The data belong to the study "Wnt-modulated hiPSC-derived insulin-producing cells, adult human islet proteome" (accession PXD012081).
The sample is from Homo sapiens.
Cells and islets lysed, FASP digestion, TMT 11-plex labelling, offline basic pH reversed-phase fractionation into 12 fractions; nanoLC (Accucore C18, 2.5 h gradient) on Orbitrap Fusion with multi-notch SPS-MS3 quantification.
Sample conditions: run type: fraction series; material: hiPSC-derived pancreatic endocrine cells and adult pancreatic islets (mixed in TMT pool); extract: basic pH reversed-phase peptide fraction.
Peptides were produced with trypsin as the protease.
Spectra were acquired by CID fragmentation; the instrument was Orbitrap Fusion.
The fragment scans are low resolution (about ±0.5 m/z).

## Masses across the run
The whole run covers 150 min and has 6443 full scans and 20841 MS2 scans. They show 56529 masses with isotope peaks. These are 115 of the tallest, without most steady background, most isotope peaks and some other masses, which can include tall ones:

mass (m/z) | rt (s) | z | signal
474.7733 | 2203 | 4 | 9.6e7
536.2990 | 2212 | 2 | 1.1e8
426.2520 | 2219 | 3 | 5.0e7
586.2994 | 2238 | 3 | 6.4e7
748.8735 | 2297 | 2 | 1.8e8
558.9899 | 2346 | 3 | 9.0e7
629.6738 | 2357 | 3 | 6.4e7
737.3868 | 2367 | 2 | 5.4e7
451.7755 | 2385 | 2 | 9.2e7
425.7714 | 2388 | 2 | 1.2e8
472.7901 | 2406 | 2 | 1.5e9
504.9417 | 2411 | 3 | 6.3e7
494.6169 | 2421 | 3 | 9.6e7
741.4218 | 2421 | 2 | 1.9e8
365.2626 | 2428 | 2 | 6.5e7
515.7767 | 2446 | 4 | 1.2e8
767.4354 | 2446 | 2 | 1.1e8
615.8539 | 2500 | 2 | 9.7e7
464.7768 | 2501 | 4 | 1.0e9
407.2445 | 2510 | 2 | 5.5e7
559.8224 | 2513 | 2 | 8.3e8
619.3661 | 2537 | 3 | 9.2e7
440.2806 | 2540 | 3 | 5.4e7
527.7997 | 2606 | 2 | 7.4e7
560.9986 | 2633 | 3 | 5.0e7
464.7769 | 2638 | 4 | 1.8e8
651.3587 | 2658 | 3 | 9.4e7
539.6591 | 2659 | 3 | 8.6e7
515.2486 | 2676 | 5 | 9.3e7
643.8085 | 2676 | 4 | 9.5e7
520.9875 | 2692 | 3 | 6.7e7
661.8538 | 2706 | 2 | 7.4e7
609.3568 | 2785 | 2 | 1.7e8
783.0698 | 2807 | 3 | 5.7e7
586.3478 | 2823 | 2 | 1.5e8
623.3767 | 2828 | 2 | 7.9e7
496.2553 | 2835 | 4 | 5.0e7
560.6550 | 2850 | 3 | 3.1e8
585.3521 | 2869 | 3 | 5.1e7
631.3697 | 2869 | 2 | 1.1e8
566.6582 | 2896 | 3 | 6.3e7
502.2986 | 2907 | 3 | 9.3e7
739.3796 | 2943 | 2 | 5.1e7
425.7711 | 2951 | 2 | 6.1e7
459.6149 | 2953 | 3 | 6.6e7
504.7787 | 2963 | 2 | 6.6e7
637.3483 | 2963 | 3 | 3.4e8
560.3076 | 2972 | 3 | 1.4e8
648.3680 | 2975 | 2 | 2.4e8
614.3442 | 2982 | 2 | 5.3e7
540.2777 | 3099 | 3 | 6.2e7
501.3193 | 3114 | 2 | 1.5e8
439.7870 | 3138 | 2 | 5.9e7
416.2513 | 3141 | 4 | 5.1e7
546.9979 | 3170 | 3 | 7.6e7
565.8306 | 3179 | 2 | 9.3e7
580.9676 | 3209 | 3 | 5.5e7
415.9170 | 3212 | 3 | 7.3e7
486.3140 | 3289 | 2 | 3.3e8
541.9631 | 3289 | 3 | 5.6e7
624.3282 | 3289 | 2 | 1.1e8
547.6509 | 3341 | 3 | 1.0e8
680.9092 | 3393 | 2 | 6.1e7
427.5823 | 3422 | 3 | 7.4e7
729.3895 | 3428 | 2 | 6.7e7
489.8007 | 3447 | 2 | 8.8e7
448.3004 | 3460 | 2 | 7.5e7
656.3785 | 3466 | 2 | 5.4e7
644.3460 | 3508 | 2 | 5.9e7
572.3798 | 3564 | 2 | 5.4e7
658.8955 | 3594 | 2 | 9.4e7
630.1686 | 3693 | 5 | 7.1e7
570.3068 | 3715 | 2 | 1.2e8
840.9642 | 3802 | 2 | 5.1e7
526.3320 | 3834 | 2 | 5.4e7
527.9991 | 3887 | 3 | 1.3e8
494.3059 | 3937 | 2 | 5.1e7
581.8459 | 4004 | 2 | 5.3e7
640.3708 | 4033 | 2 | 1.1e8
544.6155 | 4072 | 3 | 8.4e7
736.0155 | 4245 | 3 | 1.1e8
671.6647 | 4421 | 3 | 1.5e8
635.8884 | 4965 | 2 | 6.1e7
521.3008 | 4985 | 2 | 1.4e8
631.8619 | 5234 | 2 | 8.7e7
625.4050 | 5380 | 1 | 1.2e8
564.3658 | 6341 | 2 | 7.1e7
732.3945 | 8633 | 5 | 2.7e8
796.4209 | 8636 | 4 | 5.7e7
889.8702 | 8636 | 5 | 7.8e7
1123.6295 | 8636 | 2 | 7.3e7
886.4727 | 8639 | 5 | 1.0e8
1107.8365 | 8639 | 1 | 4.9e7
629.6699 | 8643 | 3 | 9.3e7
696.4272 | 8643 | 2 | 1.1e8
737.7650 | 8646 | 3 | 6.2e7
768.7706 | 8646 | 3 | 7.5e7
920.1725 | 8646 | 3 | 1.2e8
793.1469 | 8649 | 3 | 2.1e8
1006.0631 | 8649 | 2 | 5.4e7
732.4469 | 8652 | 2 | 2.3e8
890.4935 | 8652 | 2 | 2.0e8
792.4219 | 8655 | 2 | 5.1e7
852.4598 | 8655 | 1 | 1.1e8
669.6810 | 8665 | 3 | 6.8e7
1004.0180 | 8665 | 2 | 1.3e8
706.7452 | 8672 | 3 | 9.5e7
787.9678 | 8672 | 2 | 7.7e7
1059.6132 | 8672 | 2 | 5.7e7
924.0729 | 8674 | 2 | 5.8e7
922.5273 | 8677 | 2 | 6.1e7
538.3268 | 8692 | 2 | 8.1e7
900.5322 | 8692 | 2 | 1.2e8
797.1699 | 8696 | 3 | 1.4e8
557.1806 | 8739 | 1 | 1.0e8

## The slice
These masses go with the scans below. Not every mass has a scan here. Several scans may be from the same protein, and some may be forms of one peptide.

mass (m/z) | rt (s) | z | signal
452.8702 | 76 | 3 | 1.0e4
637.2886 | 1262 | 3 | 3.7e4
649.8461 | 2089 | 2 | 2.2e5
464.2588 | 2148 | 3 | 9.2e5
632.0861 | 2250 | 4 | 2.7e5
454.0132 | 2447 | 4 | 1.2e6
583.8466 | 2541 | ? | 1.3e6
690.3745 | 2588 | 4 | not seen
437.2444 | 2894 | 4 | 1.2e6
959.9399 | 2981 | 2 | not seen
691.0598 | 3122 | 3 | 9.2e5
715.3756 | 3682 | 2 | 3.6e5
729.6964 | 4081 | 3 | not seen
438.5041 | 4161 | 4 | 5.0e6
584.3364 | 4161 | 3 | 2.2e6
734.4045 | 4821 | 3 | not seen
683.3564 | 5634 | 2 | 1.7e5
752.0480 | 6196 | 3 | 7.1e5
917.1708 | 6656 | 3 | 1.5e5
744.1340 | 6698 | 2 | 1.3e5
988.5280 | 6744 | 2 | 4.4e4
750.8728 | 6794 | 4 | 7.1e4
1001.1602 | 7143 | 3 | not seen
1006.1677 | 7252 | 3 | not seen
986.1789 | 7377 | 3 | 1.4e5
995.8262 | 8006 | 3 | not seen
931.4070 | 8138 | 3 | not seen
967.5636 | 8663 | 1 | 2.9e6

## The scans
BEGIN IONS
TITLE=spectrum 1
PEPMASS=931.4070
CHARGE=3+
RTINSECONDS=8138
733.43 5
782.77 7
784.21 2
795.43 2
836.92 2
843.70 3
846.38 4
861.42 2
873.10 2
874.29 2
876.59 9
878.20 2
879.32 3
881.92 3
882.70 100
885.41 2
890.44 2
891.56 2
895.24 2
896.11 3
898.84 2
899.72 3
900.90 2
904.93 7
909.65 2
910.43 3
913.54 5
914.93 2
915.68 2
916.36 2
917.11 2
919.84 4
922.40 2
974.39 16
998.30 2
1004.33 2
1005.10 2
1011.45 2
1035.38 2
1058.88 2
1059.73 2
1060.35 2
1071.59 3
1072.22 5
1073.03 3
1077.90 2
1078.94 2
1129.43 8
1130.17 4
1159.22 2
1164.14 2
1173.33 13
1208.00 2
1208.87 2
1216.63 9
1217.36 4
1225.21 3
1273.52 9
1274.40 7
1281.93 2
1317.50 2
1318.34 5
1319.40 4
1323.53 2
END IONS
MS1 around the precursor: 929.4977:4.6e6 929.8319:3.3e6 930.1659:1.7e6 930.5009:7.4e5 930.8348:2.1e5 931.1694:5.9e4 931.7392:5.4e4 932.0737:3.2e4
Peak annotations: 1072.22 b16 2+, 1173.33 b18 2+ +DS, 1273.52 b20 2+ +SN, 882.70 b21 3+ +V, 1216.63 b19 2+ or y21-H2O 2+
Match: (+229.16)-LPGM(+15.99)EYVDGDFQC(+57.02)HTFDSSNVE (98%)
Source protein: Insulin-like growth factor-binding protein 5 (IGFBP5, P24593)

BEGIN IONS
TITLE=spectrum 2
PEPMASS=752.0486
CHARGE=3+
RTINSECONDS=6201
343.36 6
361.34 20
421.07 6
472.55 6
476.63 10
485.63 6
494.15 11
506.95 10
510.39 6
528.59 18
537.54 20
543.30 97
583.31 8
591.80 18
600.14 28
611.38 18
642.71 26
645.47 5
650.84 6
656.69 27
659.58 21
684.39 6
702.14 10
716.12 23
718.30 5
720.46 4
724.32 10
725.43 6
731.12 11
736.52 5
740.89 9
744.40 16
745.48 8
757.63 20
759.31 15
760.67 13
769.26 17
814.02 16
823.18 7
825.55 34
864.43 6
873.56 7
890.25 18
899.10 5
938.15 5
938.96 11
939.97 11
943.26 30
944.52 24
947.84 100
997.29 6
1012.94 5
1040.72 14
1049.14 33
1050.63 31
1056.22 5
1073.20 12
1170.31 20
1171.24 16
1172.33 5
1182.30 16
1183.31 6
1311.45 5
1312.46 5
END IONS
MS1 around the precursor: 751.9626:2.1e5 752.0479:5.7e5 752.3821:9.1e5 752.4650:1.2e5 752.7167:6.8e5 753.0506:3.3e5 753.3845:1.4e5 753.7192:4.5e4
Peak annotations: 718.30 y6, 943.26 y8 +PQ, 528.59 y9 2+ +I, 1170.31 y10 +N, 684.39 b4, 600.14 b8 2+, 1311.45 b9 +I, 656.69 b9 2+, 769.26 b11 2+ +PQ, 825.55 b12 2+ +L, 890.25 b13 2+ +E, 947.84 b14 2+ +D, 1040.72 b16 2+ +VS, 823.18 b5-NH3, 1171.24 y10 13C, 1312.46 b9 13C
Match: (+229.16)-FSGYREDNIPQLEDVSR (99%)
Source protein: Tyrosine 3-monooxygenase (TH, P07101)

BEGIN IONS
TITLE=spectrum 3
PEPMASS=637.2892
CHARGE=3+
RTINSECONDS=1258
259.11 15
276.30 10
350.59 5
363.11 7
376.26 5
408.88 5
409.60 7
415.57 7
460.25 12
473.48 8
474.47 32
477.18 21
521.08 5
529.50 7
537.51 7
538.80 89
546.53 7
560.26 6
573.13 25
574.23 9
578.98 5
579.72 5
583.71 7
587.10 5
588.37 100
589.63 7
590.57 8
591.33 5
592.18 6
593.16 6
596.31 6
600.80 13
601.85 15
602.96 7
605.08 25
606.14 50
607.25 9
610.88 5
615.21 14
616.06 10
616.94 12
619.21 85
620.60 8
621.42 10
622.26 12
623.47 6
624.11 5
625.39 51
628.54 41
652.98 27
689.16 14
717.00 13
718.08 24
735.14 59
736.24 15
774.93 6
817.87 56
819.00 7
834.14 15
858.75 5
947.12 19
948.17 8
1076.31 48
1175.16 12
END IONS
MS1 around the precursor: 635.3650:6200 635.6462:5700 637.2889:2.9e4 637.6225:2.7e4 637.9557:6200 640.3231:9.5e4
Peak annotations: 363.11 y3 +STR, 477.18 y4 +N, 606.14 y5 +E, 735.14 y6 +E, 834.14 y7 +V, 546.53 y9 2+ +EE, 560.26 b3 +(+229.16)-SNE, 689.16 b4 +E, 947.12 b6 +EE, 1076.31 b7 +E, 538.80 b7 2+, 588.37 b8 2+ +V, 652.98 b9 2+ +E, 817.87 b12 2+ +ENS, 718.08 y6-NH3, 607.25 y5 13C, 736.24 y6 13C, 948.17 b6 13C
Match: (+229.16)-SNEEEEEVEENSTR (99%)
Source protein: General vesicular transport factor p115 (USO1, O60763)

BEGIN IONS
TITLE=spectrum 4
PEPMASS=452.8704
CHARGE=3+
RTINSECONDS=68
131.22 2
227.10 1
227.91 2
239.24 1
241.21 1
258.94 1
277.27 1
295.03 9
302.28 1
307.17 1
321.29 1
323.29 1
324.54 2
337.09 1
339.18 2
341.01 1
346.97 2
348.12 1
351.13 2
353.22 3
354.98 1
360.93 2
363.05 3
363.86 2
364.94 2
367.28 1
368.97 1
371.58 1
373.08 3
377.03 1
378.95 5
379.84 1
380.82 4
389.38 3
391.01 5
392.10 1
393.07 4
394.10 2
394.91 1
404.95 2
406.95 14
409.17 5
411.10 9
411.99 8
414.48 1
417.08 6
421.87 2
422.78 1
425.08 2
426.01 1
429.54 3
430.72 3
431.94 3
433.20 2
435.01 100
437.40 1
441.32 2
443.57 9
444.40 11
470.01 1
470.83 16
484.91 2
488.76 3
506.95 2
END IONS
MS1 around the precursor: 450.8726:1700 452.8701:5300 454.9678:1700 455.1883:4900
Peak annotations: -
Match: no reliable match

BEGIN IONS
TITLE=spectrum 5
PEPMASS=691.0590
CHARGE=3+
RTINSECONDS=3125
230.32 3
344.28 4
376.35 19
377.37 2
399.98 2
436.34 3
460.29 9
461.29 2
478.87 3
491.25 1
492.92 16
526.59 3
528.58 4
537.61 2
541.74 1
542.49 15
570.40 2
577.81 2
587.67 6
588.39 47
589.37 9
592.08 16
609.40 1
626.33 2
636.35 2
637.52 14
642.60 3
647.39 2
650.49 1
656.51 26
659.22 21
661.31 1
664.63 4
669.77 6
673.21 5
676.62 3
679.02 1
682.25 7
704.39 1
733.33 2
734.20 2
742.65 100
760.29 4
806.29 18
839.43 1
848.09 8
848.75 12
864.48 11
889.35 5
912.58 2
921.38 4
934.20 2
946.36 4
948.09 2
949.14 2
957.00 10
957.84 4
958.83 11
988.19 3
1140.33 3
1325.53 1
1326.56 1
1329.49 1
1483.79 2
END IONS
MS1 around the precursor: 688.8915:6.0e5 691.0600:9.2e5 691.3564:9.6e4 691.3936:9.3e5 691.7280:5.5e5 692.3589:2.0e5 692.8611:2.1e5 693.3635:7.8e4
Peak annotations: 376.35 y1 +K(+229.16), 588.39 y3 +PD, 760.29 y5 +GD, 889.35 y6 +E, 637.52 y10 2+, 864.48 y12 2+ +PK(+229.16), 344.28 b1 +(+229.16)-N, 492.92 b5 2+, 542.49 b6 2+ +V, 592.08 b7 2+ +V, 656.51 b8 2+ +E, 742.65 b10 2+ +GD, 848.75 b12 2+ +PD, 436.34 y6-H2O 2+, 647.39 b8-H2O 2+, 377.37 y1 13C, 589.37 y3 13C
Match: (+229.16)-NPK(+229.16)GEVVEGDPDK(+229.16) (99%)
Source protein: Mitochondrial import inner membrane translocase subunit TIM44 (TIMM44, O43615)

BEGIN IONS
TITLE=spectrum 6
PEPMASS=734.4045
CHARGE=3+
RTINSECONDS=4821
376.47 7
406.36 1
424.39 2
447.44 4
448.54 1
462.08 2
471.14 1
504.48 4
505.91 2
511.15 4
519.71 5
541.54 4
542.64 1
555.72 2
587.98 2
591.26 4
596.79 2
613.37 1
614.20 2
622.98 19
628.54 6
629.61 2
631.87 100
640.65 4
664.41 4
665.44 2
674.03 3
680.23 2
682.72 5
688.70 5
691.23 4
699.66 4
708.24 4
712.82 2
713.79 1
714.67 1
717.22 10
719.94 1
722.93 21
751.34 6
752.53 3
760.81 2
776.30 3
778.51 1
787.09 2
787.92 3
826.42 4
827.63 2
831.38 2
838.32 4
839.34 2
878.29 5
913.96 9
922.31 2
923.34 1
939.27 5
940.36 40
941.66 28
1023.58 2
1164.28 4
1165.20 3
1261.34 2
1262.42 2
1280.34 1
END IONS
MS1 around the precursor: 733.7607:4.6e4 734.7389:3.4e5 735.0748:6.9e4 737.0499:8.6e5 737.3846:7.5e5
Peak annotations: 504.48 y2 +QK(+229.16), 664.41 y3 +C(+57.02), 751.34 y4 +S, 838.32 y5 +S, 505.91 y7 2+ +AT, 541.54 b3 +(+229.16)-VLV, 628.54 b4 +S, 826.42 b6 +PT, 940.36 b7 +N, 913.96 b16 2+, 717.22 b13-H2O 2+, 622.98 b11-H2O 2+ or y10-NH3 2+, 542.64 b3 13C, 629.61 b4 13C, 665.44 y3 13C, 752.53 y4 13C, 839.34 y5 13C
Match: (+229.16)-VLVSPTNPPGATSSC(+57.02)QK(+229.16) (99%)
Source protein: General vesicular transport factor p115 (USO1, O60763)

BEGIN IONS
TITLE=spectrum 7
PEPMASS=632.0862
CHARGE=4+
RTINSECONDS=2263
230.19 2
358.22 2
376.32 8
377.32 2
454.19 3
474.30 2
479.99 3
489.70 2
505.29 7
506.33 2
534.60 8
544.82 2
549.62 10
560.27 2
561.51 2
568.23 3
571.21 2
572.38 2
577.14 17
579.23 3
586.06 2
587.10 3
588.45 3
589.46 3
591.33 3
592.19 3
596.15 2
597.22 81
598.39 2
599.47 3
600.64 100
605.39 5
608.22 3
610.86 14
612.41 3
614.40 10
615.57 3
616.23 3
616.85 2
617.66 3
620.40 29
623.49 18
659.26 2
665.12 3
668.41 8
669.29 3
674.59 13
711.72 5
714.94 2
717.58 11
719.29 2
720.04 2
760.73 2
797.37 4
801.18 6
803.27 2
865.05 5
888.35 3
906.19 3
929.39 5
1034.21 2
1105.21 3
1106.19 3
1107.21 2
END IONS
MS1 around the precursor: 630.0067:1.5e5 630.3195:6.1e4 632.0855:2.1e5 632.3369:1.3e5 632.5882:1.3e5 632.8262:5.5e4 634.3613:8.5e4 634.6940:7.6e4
Peak annotations: 376.32 y1 +K(+229.16), 505.29 y2 +E, 668.41 y3 +Y, 797.37 y4 +E, 714.94 y9 2+, 1105.21 y14 2+, 454.19 b2 +(+229.16)-SH, 612.41 b4 +TG, 549.62 b6 2+ +QK(+229.16), 801.18 b10 2+, 534.60 b10 3+, 865.05 b11 2+ +Q, 577.14 b11 3+, 929.39 b12 2+ +E, 620.40 b12 3+, 674.59 b13 3+ +Y, 717.58 b14 3+ +E, 358.22 y1-H2O, 600.64 y7-H2O 2+ or y7-NH3 2+, 377.32 y1 13C, 506.33 y2 13C, 669.29 y3 13C
Match: (+229.16)-SHTGQK(+229.16)PNEYQEYEK(+229.16) (99%)
Source protein: Zinc finger protein 14 (ZNF14, P17017)

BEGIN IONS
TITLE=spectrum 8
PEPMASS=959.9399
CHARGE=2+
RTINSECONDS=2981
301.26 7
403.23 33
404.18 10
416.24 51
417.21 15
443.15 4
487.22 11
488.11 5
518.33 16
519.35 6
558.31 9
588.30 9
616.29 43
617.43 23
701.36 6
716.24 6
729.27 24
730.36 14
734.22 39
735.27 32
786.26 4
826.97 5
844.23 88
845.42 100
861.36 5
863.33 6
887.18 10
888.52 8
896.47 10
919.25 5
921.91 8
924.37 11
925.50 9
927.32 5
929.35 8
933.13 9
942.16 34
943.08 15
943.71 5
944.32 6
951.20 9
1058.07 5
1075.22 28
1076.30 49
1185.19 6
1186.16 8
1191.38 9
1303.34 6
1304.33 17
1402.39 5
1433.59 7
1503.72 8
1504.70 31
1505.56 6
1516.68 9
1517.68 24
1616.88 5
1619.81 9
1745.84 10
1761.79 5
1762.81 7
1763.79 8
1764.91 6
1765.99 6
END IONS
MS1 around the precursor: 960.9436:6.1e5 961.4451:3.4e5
Peak annotations: 403.23 y3 +VER, 518.33 y4 +D, 734.22 y6 +SE, 863.33 y7 +E, 1075.22 y9 +DP, 1303.34 y11 +LD, 1503.72 y13 +AE, 301.26 b1 +(+229.16)-A, 416.24 b2 +D, 487.22 b3 +A, 616.29 b4 +E, 729.27 b5 +L, 844.23 b6 +D, 1516.68 b12, 716.24 y6-H2O, 588.30 a4, 701.36 a5, 951.20 parent-H2O 2+, 404.18 y3 13C, 417.21 b2 13C, 519.35 y4 13C, 730.36 b5 13C
Match: (+229.16)-ADAELDDPESEDVER (99%)
Source protein: Voltage-dependent calcium channel subunit alpha-2/delta-2 (CACNA2D2, Q9NY47)

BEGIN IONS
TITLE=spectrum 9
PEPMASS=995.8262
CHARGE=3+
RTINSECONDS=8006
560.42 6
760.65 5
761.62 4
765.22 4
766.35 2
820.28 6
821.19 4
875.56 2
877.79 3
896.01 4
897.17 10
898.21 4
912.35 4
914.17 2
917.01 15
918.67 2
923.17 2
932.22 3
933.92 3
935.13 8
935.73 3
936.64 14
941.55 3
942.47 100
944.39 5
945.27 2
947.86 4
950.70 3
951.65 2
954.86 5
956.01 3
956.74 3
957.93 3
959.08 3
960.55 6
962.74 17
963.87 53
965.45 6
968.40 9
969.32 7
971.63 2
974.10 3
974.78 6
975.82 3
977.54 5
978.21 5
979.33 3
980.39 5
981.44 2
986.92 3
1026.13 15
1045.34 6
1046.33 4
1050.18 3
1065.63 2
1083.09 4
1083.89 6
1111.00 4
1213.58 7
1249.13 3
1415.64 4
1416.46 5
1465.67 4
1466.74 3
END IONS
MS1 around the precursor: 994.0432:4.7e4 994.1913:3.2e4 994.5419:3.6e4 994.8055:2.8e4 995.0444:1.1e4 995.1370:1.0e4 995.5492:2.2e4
Peak annotations: 820.28 y5, 875.56 y11 2+, 1111.00 y15 2+, 1249.13 y17 2+ +FE, 765.22 b4, 968.40 b12 2+, 1026.13 b13 2+ +N(+0.98), 1213.58 b16 2+ +DME, 821.19 y5 13C
Match: (+229.16)-C(+57.02)VFEMPNENDK(+229.16)LN(+0.98)DMEPSK(+229.16) (75%) or (+229.16)-C(+57.02)VFEMPNEN(+0.98)DK(+229.16)LNDMEPSK(+229.16) (15%)
Too few site-determining ions to place the modification firmly.
Source protein: Vesicle-associated membrane protein-associated protein A (VAPA, Q9P0L0)

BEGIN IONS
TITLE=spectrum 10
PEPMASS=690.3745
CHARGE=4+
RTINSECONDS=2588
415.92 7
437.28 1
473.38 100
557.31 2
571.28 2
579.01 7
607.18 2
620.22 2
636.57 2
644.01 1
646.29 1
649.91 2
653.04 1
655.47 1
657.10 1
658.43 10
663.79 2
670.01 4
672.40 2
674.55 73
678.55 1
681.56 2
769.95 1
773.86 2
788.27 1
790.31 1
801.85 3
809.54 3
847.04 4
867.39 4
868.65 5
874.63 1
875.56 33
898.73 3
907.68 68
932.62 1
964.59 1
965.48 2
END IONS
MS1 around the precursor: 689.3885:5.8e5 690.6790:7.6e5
Peak annotations: 579.01 y8 2+, 809.54 y12 2+, 907.68 y14 2+ +PV, 415.92 b3 2+ +(+229.16)-QK(+229.16)D, 473.38 b4 2+ +D, 571.28 b6 2+ +PV, 663.79 b8 2+ +AN, 801.85 b10 2+ +M(+15.99)E
Match: (+229.16)-QK(+229.16)DDPVANM(+15.99)EPVQGENK(+229.16)R (90%)
Source protein: Dynein axonemal assembly factor 10 (DNAAF10, Q96MX6)

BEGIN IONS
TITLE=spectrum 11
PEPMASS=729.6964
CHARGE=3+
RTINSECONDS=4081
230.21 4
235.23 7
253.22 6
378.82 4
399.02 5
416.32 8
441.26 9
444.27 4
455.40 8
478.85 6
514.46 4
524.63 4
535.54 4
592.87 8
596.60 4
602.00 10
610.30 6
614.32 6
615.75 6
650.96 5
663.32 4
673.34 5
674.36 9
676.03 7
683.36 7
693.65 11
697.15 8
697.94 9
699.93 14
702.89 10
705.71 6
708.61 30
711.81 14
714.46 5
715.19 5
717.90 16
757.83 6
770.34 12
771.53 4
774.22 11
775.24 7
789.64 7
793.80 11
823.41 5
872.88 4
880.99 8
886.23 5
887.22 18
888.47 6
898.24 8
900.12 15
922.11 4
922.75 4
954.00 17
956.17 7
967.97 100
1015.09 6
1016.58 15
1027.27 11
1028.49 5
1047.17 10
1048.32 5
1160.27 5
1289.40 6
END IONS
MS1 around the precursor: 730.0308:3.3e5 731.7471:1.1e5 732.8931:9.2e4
Peak annotations: 610.30 y3 +K(+229.16)PH, 770.34 y4 +C(+57.02), 898.24 y5 +Q, 1027.27 y6 +E, 886.23 y12 2+, 614.32 b4, 774.22 b5 +C(+57.02), 887.22 b6 +L, 1047.17 b7 +C(+57.02), 1160.27 b8 +I, 1289.40 b9 +E, 967.97 b12 2+ +QC(+57.02)K(+229.16), 1016.58 b13 2+ +P, 771.53 y4 13C, 775.24 b5 13C, 1048.32 b7 13C
Match: (+229.16)-GEPTC(+57.02)LC(+57.02)IEQC(+57.02)K(+229.16)PH (99%)
Source protein: Follistatin-related protein 1 (FSTL1, Q12841)

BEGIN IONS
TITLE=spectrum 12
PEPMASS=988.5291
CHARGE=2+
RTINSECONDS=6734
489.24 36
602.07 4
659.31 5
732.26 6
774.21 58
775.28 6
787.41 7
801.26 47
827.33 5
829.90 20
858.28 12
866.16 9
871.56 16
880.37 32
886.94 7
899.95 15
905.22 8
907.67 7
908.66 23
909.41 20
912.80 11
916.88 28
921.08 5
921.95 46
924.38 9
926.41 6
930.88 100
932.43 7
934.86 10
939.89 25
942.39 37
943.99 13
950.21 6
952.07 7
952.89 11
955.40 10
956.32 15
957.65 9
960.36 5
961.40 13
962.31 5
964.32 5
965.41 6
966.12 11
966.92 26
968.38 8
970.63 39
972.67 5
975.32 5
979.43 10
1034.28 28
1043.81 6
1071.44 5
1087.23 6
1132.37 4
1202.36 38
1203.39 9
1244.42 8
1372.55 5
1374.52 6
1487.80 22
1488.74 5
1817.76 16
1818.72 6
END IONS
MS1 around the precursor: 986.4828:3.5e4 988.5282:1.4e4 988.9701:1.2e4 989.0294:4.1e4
Peak annotations: -
Match: unknown

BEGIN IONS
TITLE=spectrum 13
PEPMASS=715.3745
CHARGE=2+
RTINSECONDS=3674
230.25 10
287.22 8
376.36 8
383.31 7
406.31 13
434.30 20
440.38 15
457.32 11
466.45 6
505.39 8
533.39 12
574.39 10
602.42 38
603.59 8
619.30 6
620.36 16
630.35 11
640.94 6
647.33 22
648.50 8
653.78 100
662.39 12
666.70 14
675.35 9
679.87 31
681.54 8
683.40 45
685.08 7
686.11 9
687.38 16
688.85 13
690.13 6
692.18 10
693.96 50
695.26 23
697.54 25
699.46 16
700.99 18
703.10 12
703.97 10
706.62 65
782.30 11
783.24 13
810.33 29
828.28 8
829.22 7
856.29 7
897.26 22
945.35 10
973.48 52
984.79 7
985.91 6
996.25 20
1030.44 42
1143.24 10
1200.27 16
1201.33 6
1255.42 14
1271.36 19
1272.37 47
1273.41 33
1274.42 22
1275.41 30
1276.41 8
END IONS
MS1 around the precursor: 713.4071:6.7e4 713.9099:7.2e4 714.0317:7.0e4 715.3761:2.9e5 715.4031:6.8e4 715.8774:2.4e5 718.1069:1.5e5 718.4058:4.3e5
Peak annotations: 457.32 y4, 620.36 y5 +Y, 783.24 y6 +Y, 897.26 y7 +N, 996.25 y8 +V, 287.22 b1 +(+229.16)-G, 434.30 b2 +F, 533.39 b3 +V, 647.33 b4 +N, 810.33 b5 +Y, 973.48 b6 +Y, 1030.44 b7 +G, 1255.42 b9 +PQ, 630.35 b4-NH3, 406.31 a2, 505.39 a3, 619.30 a4, 706.62 parent-H2O 2+, 648.50 b4 13C
Match: (+229.16)-GFVNYYGPQR (99%)
Source protein: Pseudouridylate synthase PUS7L (PUS7L, Q9H0K6)

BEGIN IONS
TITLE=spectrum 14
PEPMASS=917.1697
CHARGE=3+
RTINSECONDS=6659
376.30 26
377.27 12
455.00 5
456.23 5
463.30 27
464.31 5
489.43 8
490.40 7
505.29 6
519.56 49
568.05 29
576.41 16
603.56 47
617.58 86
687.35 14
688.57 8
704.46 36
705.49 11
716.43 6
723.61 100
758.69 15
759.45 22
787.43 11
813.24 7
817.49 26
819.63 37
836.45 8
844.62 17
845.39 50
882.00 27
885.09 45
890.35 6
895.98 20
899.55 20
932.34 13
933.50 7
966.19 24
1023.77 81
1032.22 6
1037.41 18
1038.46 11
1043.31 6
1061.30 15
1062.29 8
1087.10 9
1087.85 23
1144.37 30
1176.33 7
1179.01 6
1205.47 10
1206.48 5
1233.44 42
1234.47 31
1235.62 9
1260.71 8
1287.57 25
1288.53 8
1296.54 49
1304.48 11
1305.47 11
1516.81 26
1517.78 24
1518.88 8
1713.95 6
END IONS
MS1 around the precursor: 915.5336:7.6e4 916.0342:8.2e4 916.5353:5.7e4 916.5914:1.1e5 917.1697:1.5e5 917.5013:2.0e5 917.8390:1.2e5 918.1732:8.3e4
Peak annotations: 376.30 y1 +K(+229.16), 463.30 y2 +S, 576.41 y3 +L, 704.46 y4 +Q, 819.63 y5 +D, 1516.81 y11, 455.00 b4 2+, 519.56 b5 2+ +E, 568.05 b6 2+ +P, 617.58 b7 2+ +V, 723.61 b9 2+ +PD, 787.43 b10 2+ +Q, 845.39 b11 2+ +D, 966.19 b13 2+ +EL, 1023.77 b14 2+ +D, 1087.85 b15 2+ +Q, 1144.37 b16 2+ +L, 687.35 y4-NH3, 464.31 y2 13C, 705.49 y4 13C, 1517.78 y11 13C
Match: (+229.16)-GYK(+229.16)TEPVPDQDELDQLSK(+229.16) (99%)
Source protein: Carboxypeptidase A1 (CPA1, P15085)

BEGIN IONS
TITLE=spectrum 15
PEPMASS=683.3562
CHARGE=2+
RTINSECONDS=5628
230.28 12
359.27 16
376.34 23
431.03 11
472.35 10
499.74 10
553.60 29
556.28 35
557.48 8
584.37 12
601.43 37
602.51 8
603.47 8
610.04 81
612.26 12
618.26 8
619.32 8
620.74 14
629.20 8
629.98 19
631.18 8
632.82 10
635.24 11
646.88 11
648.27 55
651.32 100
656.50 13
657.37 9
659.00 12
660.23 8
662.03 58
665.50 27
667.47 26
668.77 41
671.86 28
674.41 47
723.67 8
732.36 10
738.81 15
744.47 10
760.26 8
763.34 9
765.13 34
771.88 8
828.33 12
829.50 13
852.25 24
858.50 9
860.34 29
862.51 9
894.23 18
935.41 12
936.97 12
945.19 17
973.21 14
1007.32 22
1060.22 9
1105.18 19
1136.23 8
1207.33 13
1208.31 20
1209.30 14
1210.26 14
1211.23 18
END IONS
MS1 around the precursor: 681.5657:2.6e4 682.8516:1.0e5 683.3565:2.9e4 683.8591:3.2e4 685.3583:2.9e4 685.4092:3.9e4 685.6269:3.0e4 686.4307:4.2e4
Peak annotations: 765.13 y6, 894.23 y7 +E, 1007.32 y8 +L, 359.27 b1 +(+229.16)-E, 472.35 b2 +L, 601.43 b3 +E, 732.36 b4 +M, 860.34 b5 +Q, 973.21 b6 +I, 674.41 parent-H2O 2+, 602.51 b3 13C
Match: (+229.16)-ELEMQISMR (99%)
Source protein: Protein RUFY3 (RUFY3, Q7L099)

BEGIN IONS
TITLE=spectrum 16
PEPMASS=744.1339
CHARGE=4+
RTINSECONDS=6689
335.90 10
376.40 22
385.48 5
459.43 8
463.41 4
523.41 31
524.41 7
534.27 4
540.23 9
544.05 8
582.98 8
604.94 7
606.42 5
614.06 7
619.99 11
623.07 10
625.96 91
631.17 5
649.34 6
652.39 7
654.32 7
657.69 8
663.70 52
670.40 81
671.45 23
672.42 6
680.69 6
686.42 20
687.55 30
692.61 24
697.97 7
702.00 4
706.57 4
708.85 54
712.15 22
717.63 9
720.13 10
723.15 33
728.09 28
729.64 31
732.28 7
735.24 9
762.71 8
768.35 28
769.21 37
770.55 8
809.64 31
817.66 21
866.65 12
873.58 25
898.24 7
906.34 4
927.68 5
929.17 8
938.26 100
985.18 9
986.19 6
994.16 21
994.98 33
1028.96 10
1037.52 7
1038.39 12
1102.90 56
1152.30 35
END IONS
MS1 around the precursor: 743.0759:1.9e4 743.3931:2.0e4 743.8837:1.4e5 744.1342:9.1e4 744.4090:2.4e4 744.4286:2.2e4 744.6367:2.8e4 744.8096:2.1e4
Peak annotations: 376.40 y1 +K(+229.16), 523.41 y2 +M(+15.99), 670.40 y3 +F, 335.90 y3 2+, 769.21 y4 +V, 385.48 y4 2+, 544.05 b5 2+, 623.07 b7 2+ +SA, 809.64 b10 2+ +EDE, 873.58 b11 2+ +Q, 938.26 b12 2+ +E, 994.98 b13 2+ +L, 1038.39 b14 2+ +S, 1102.90 b15 2+ +E, 1152.30 b16 2+ +V, 652.39 y3-H2O, 929.17 b12-H2O 2+, 1028.96 b14-H2O 2+, 687.55 a2 or b8 2+, 524.41 y2 13C, 671.45 y3 13C
Match: (+229.16)-K(+229.16)QQNESAEDEQELSEVFM(+15.99)K(+229.16) picked at isotope +1 (90%) or (+229.16)-K(+229.16)QQN(+0.98)ESAEDEQELSEVFM(+15.99)K(+229.16) (5%)
Deamidation and a 13C precursor both add about 1 Da.
Source protein: DNA-directed RNA polymerase II subunit RPB4 (POLR2D, O15514)

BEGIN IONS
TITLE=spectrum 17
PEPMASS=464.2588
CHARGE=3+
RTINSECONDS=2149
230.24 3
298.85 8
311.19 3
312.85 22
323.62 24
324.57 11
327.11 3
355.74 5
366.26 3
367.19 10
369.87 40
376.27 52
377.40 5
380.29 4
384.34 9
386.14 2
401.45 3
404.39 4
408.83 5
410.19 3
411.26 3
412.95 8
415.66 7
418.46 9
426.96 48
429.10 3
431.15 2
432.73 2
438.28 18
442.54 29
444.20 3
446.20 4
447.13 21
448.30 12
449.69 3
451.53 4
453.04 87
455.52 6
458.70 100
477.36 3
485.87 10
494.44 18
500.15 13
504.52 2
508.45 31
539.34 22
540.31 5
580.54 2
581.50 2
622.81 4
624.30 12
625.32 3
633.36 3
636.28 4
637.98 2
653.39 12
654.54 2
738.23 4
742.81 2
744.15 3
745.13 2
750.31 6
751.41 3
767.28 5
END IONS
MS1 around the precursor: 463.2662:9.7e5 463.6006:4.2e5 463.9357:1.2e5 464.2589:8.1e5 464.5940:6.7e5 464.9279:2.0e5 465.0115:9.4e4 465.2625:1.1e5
Peak annotations: 376.27 y1 +K(+229.16), 539.34 y2 +Y, 653.39 y3 +N, 384.34 y4 2+ +N, 477.36 y5 2+ +W, 367.19 b1 +(+229.16)-H, 438.28 b2 +A, 624.30 b3 +W, 312.85 b3 2+, 369.87 b4 2+ +N, 426.96 b5 2+ +N, 508.45 b6 2+ +Y, 377.40 y1 13C, 540.31 y2 13C, 625.32 b3 13C, 654.54 y3 13C
Match: (+229.16)-HAWNNYK(+229.16) (99%)
Source protein: Mannosyl-oligosaccharide 1,2-alpha-mannosidase IA (MAN1A1, P33908)

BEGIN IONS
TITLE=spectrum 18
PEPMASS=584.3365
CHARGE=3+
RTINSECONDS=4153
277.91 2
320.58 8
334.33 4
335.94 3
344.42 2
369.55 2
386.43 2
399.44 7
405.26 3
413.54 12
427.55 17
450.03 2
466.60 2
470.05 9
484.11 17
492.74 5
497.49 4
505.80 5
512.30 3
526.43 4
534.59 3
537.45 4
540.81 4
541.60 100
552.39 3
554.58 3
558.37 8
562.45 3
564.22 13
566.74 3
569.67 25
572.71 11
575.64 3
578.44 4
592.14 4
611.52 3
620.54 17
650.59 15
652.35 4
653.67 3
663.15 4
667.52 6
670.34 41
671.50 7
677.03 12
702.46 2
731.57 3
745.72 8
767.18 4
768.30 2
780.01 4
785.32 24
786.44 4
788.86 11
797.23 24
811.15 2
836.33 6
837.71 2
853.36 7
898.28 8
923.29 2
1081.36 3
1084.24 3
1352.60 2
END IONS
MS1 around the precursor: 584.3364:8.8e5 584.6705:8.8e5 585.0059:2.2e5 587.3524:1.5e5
Peak annotations: 512.30 y4, 670.34 y6 +TG, 335.94 y6 2+, 785.32 y7 +D, 386.43 b1 +(+229.16)-R, 667.52 b4 +PAI, 334.33 b4 2+, 427.55 b5 2+ +W, 484.11 b6 2+ +I, 541.60 b7 2+ +D, 620.54 b9 2+ +TG, 1352.60 b10 +I, 677.03 b10 2+, 788.86 b12 2+ +HS, 650.59 b4-NH3, 671.50 y6 13C, 786.44 y7 13C
Match: (+229.16)-RPAIWIDTGIHSR (99%)
Source protein: Carboxypeptidase A1 (CPA1, P15085)

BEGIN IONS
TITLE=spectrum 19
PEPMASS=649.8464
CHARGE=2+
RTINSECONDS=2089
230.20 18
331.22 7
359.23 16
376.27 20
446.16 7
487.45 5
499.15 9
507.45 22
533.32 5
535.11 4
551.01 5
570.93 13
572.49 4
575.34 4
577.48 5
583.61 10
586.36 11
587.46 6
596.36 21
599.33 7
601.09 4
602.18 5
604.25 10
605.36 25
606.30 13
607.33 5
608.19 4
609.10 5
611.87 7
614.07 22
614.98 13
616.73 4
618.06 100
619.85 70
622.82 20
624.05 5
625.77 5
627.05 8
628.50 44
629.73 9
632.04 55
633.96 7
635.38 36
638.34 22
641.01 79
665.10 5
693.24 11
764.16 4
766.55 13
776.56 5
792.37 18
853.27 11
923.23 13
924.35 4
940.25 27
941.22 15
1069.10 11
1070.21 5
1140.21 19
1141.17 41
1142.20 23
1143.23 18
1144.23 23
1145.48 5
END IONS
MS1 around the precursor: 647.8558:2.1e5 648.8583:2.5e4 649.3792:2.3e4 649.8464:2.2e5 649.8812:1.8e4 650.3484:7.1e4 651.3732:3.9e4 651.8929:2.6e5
Peak annotations: 376.27 y1 +K(+229.16), 507.45 y2 +M, 766.55 y4 +C(+57.02)V, 853.27 y5 +S, 940.25 y6 +S, 359.23 b1 +(+229.16)-E, 446.16 b2 +S, 533.32 b3 +S, 693.24 b4 +C(+57.02), 792.37 b5 +V, 923.23 b6 +M, 331.22 a1, 641.01 parent-H2O 2+, 924.35 b6 13C, 941.22 y6 13C
Match: (+229.16)-ESSC(+57.02)VMK(+229.16) (99%)
Source protein: Voltage-dependent calcium channel subunit alpha-2/delta-2 (CACNA2D2, Q9NY47)

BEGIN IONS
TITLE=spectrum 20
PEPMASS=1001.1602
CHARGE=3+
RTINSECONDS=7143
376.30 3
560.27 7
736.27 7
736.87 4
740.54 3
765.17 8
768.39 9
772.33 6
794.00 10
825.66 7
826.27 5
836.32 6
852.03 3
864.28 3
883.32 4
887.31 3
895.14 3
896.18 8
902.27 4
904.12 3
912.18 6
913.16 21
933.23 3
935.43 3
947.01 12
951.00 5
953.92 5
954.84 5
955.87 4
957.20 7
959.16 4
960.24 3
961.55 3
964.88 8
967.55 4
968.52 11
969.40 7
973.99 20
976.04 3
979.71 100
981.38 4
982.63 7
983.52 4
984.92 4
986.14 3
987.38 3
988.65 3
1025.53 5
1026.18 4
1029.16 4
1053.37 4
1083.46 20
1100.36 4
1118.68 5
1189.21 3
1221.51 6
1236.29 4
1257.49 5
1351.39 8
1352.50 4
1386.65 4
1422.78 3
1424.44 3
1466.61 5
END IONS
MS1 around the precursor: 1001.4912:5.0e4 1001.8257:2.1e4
Peak annotations: 376.30 y1 +K(+229.16), 560.27 y3 +PS, 836.32 y5 +M(+15.99)E, 768.39 y9 2+, 883.32 y11 2+ +N(+0.98)D, 1053.37 y14 2+ +PNE, 765.17 b4, 896.18 b5 +M, 1236.29 b8 +PNE, 1351.39 b9 +N(+0.98), 1466.61 b10 +D, 968.52 b12 2+ +K(+229.16)L, 1083.46 b14 2+ +ND, 1221.51 b16 2+ +M(+15.99)E, 1352.50 b9 13C
Match: (+229.16)-C(+57.02)VFEMPNEN(+0.98)DK(+229.16)LNDM(+15.99)EPSK(+229.16) (70%) or (+229.16)-C(+57.02)VFEMPN(+0.98)ENDK(+229.16)LNDM(+15.99)EPSK(+229.16) (20%)
Too few site-determining ions to place the modification firmly.
Source protein: Vesicle-associated membrane protein-associated protein A (VAPA, Q9P0L0)

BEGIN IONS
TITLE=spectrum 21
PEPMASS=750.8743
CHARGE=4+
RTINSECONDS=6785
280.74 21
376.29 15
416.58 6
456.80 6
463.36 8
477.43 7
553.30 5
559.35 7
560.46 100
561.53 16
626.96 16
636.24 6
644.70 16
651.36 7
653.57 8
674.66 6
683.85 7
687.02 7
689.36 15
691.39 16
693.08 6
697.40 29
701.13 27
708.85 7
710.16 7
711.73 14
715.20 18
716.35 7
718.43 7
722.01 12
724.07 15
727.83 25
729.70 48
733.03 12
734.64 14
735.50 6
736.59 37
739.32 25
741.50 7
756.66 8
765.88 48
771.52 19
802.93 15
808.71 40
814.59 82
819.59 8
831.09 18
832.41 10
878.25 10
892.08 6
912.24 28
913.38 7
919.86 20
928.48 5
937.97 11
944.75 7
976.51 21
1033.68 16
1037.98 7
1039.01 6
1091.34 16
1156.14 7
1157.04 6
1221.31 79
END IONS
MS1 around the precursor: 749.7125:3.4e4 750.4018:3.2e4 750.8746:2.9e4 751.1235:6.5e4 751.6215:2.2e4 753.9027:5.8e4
Peak annotations: 376.29 y1 +K(+229.16), 463.36 y2 +S, 560.46 y3 +P, 280.74 y3 2+, 689.36 y4 +E, 697.40 y14 3+, 636.24 b3 +(+229.16)-C(+57.02)VF, 912.24 b5 +EM(+15.99), 683.85 b9 2+, 741.50 b10 2+ +D, 919.86 b11 2+ +K(+229.16), 976.51 b12 2+ +L, 1033.68 b13 2+ +N, 1091.34 b14 2+ +D, 1221.31 b16 2+ +ME, 626.96 y12 3+ or b8 2+, 561.53 y3 13C, 913.38 b5 13C
Match: (+229.16)-C(+57.02)VFEM(+15.99)PNENDK(+229.16)LNDMEPSK(+229.16) (99%)
Source protein: Vesicle-associated membrane protein-associated protein A (VAPA, Q9P0L0)

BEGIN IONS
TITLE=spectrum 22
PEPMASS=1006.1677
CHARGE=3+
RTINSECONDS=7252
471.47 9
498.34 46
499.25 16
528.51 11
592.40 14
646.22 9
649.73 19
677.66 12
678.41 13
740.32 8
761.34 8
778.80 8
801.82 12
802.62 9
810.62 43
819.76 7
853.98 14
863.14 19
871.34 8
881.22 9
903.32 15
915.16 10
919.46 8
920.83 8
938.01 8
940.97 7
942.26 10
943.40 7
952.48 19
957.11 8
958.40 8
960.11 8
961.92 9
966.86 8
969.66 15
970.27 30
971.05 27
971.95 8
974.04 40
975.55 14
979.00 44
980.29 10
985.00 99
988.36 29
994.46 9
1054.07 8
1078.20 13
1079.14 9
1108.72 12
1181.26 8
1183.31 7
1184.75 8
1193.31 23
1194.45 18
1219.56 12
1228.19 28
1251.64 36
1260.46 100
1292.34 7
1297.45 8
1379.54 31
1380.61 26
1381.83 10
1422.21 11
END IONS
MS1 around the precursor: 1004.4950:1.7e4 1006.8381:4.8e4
Peak annotations: 498.34 y4, 915.16 y8, 1078.20 y9 +Y, 1193.31 y10 +D, 1292.34 y11 +V, 1379.54 y12 +S, 740.32 y13 2+ +V, 1183.31 b8, 592.40 b8 2+, 1297.45 b9 +N, 677.66 b10 2+ +G, 819.76 b13 2+ +PSV, 863.14 b14 2+ +S, 970.27 b16 2+ +VD, 1108.72 b18 2+ +YN, 1260.46 b21 2+ +TSD, 853.98 b14-H2O 2+, 903.32 b15-H2O 2+, 471.47 b6 2+ or b2, 499.25 y4 13C, 1079.14 y9 13C, 1194.45 y10 13C, 1380.61 y12 13C
Match: (+229.16)-IQGM(+15.99)EHLENGPSVSVDYNTSDPLIR (99%)
Source protein: Tensin-1 (TNS1, Q9HBL0)

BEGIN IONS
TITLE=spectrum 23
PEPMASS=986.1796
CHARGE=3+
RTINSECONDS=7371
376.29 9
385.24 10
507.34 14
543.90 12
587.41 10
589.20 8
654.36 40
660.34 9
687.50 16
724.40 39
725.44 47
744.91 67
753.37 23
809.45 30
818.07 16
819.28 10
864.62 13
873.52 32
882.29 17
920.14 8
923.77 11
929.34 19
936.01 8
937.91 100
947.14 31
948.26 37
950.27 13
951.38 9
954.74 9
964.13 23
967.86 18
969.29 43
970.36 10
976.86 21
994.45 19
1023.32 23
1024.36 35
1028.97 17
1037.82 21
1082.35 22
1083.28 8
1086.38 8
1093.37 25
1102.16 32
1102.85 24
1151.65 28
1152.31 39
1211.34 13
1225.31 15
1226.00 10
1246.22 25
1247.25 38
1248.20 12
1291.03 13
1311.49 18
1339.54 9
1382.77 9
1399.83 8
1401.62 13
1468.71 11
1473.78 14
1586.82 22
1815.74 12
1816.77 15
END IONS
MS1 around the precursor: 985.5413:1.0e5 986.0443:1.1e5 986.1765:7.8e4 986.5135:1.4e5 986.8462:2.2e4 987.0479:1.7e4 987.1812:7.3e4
Peak annotations: 376.29 y1 +K(+229.16), 507.34 y2 +M, 654.36 y3 +F, 753.37 y4 +V, 882.29 y5 +E, 969.29 y6 +S, 1082.35 y7 +L, 1211.34 y8 +E, 1339.54 y9 +Q, 1468.71 y10 +E, 936.01 y14 2+, 1086.38 b5, 543.90 b5 2+, 744.91 b9 2+, 809.45 b10 2+ +E, 873.52 b11 2+ +Q, 937.91 b12 2+ +E, 994.45 b13 2+ +L, 1037.82 b14 2+ +S, 1102.16 b15 2+ +E, 1152.31 b16 2+ +V, 1225.31 b17 2+ +F, 1291.03 b18 2+ +M, 1028.97 b14-H2O 2+, 1093.37 b15-H2O 2+, 587.41 b1 or b6 2+, 687.50 b8 2+ or a2, 970.36 y6 13C, 1083.28 y7 13C
Match: (+229.16)-K(+229.16)QQNESAEDEQELSEVFMK(+229.16) (99%)
Source protein: DNA-directed RNA polymerase II subunit RPB4 (POLR2D, O15514)

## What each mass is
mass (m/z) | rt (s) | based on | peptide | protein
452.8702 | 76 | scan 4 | unknown | -
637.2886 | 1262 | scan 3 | (+229.16)-SNEEEEEVEENSTR | USO1
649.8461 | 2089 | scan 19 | (+229.16)-ESSC(+57.02)VMK(+229.16) | CACNA2D2
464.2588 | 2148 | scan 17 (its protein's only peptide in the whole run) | (+229.16)-HAWNNYK(+229.16) | MAN1A1 (rests on one peptide)
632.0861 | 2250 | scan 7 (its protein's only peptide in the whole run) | (+229.16)-SHTGQK(+229.16)PNEYQEYEK(+229.16) | ZNF14 (rests on one peptide)
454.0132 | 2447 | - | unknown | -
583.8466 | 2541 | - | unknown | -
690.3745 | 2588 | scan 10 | (+229.16)-QK(+229.16)DDPVANM(+15.99)EPVQGENK(+229.16)R | DNAAF10
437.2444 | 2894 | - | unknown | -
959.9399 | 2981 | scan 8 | (+229.16)-ADAELDDPESEDVER | CACNA2D2
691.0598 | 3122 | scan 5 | (+229.16)-NPK(+229.16)GEVVEGDPDK(+229.16) | TIMM44
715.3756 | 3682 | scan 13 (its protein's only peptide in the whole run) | (+229.16)-GFVNYYGPQR | PUS7L (rests on one peptide)
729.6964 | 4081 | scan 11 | (+229.16)-GEPTC(+57.02)LC(+57.02)IEQC(+57.02)K(+229.16)PH | FSTL1
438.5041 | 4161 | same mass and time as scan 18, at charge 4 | (+229.16)-RPAIWIDTGIHSR | CPA1
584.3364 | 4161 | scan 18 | (+229.16)-RPAIWIDTGIHSR | CPA1
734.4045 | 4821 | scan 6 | (+229.16)-VLVSPTNPPGATSSC(+57.02)QK(+229.16) | USO1
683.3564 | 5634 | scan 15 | (+229.16)-ELEMQISMR | RUFY3
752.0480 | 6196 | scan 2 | (+229.16)-FSGYREDNIPQLEDVSR | TH
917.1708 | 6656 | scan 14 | (+229.16)-GYK(+229.16)TEPVPDQDELDQLSK(+229.16) | CPA1
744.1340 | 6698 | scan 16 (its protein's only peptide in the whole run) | (+229.16)-K(+229.16)QQNESAEDEQELSEVFM(+15.99)K(+229.16) picked at isotope +1 | POLR2D (rests on one peptide)
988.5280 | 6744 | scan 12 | unknown | -
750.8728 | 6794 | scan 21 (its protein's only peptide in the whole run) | (+229.16)-C(+57.02)VFEM(+15.99)PNENDK(+229.16)LNDMEPSK(+229.16) | VAPA (rests on one peptide)
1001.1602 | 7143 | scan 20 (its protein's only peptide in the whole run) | (+229.16)-C(+57.02)VFEMPNEN(+0.98)DK(+229.16)LNDM(+15.99)EPSK(+229.16) (site uncertain) | VAPA (rests on one peptide)
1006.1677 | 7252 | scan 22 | (+229.16)-IQGM(+15.99)EHLENGPSVSVDYNTSDPLIR | TNS1
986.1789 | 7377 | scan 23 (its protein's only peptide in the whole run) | (+229.16)-K(+229.16)QQNESAEDEQELSEVFMK(+229.16) | POLR2D (rests on one peptide)
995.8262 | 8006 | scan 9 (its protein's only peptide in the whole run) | (+229.16)-C(+57.02)VFEMPNENDK(+229.16)LN(+0.98)DMEPSK(+229.16) (site uncertain) | VAPA (rests on one peptide)
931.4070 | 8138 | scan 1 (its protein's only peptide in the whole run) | (+229.16)-LPGM(+15.99)EYVDGDFQC(+57.02)HTFDSSNVE | IGFBP5 (rests on one peptide)
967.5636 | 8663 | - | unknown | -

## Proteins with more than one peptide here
- Scans 3 and 6: 2 peptides of General vesicular transport factor p115 (USO1, O60763). These scans cover residues 91-104 and 289-305 of its 962 residues.
- Scans 8 and 19: 2 peptides of Voltage-dependent calcium channel subunit alpha-2/delta-2 (CACNA2D2, Q9NY47). These scans cover residues 166-180 and 1010-1016 of its 1150 residues.
- Scans 14 and 18: 2 peptides of Carboxypeptidase A1 (CPA1, P15085). These scans cover residues 169-181 and 317-334 of its 419 residues.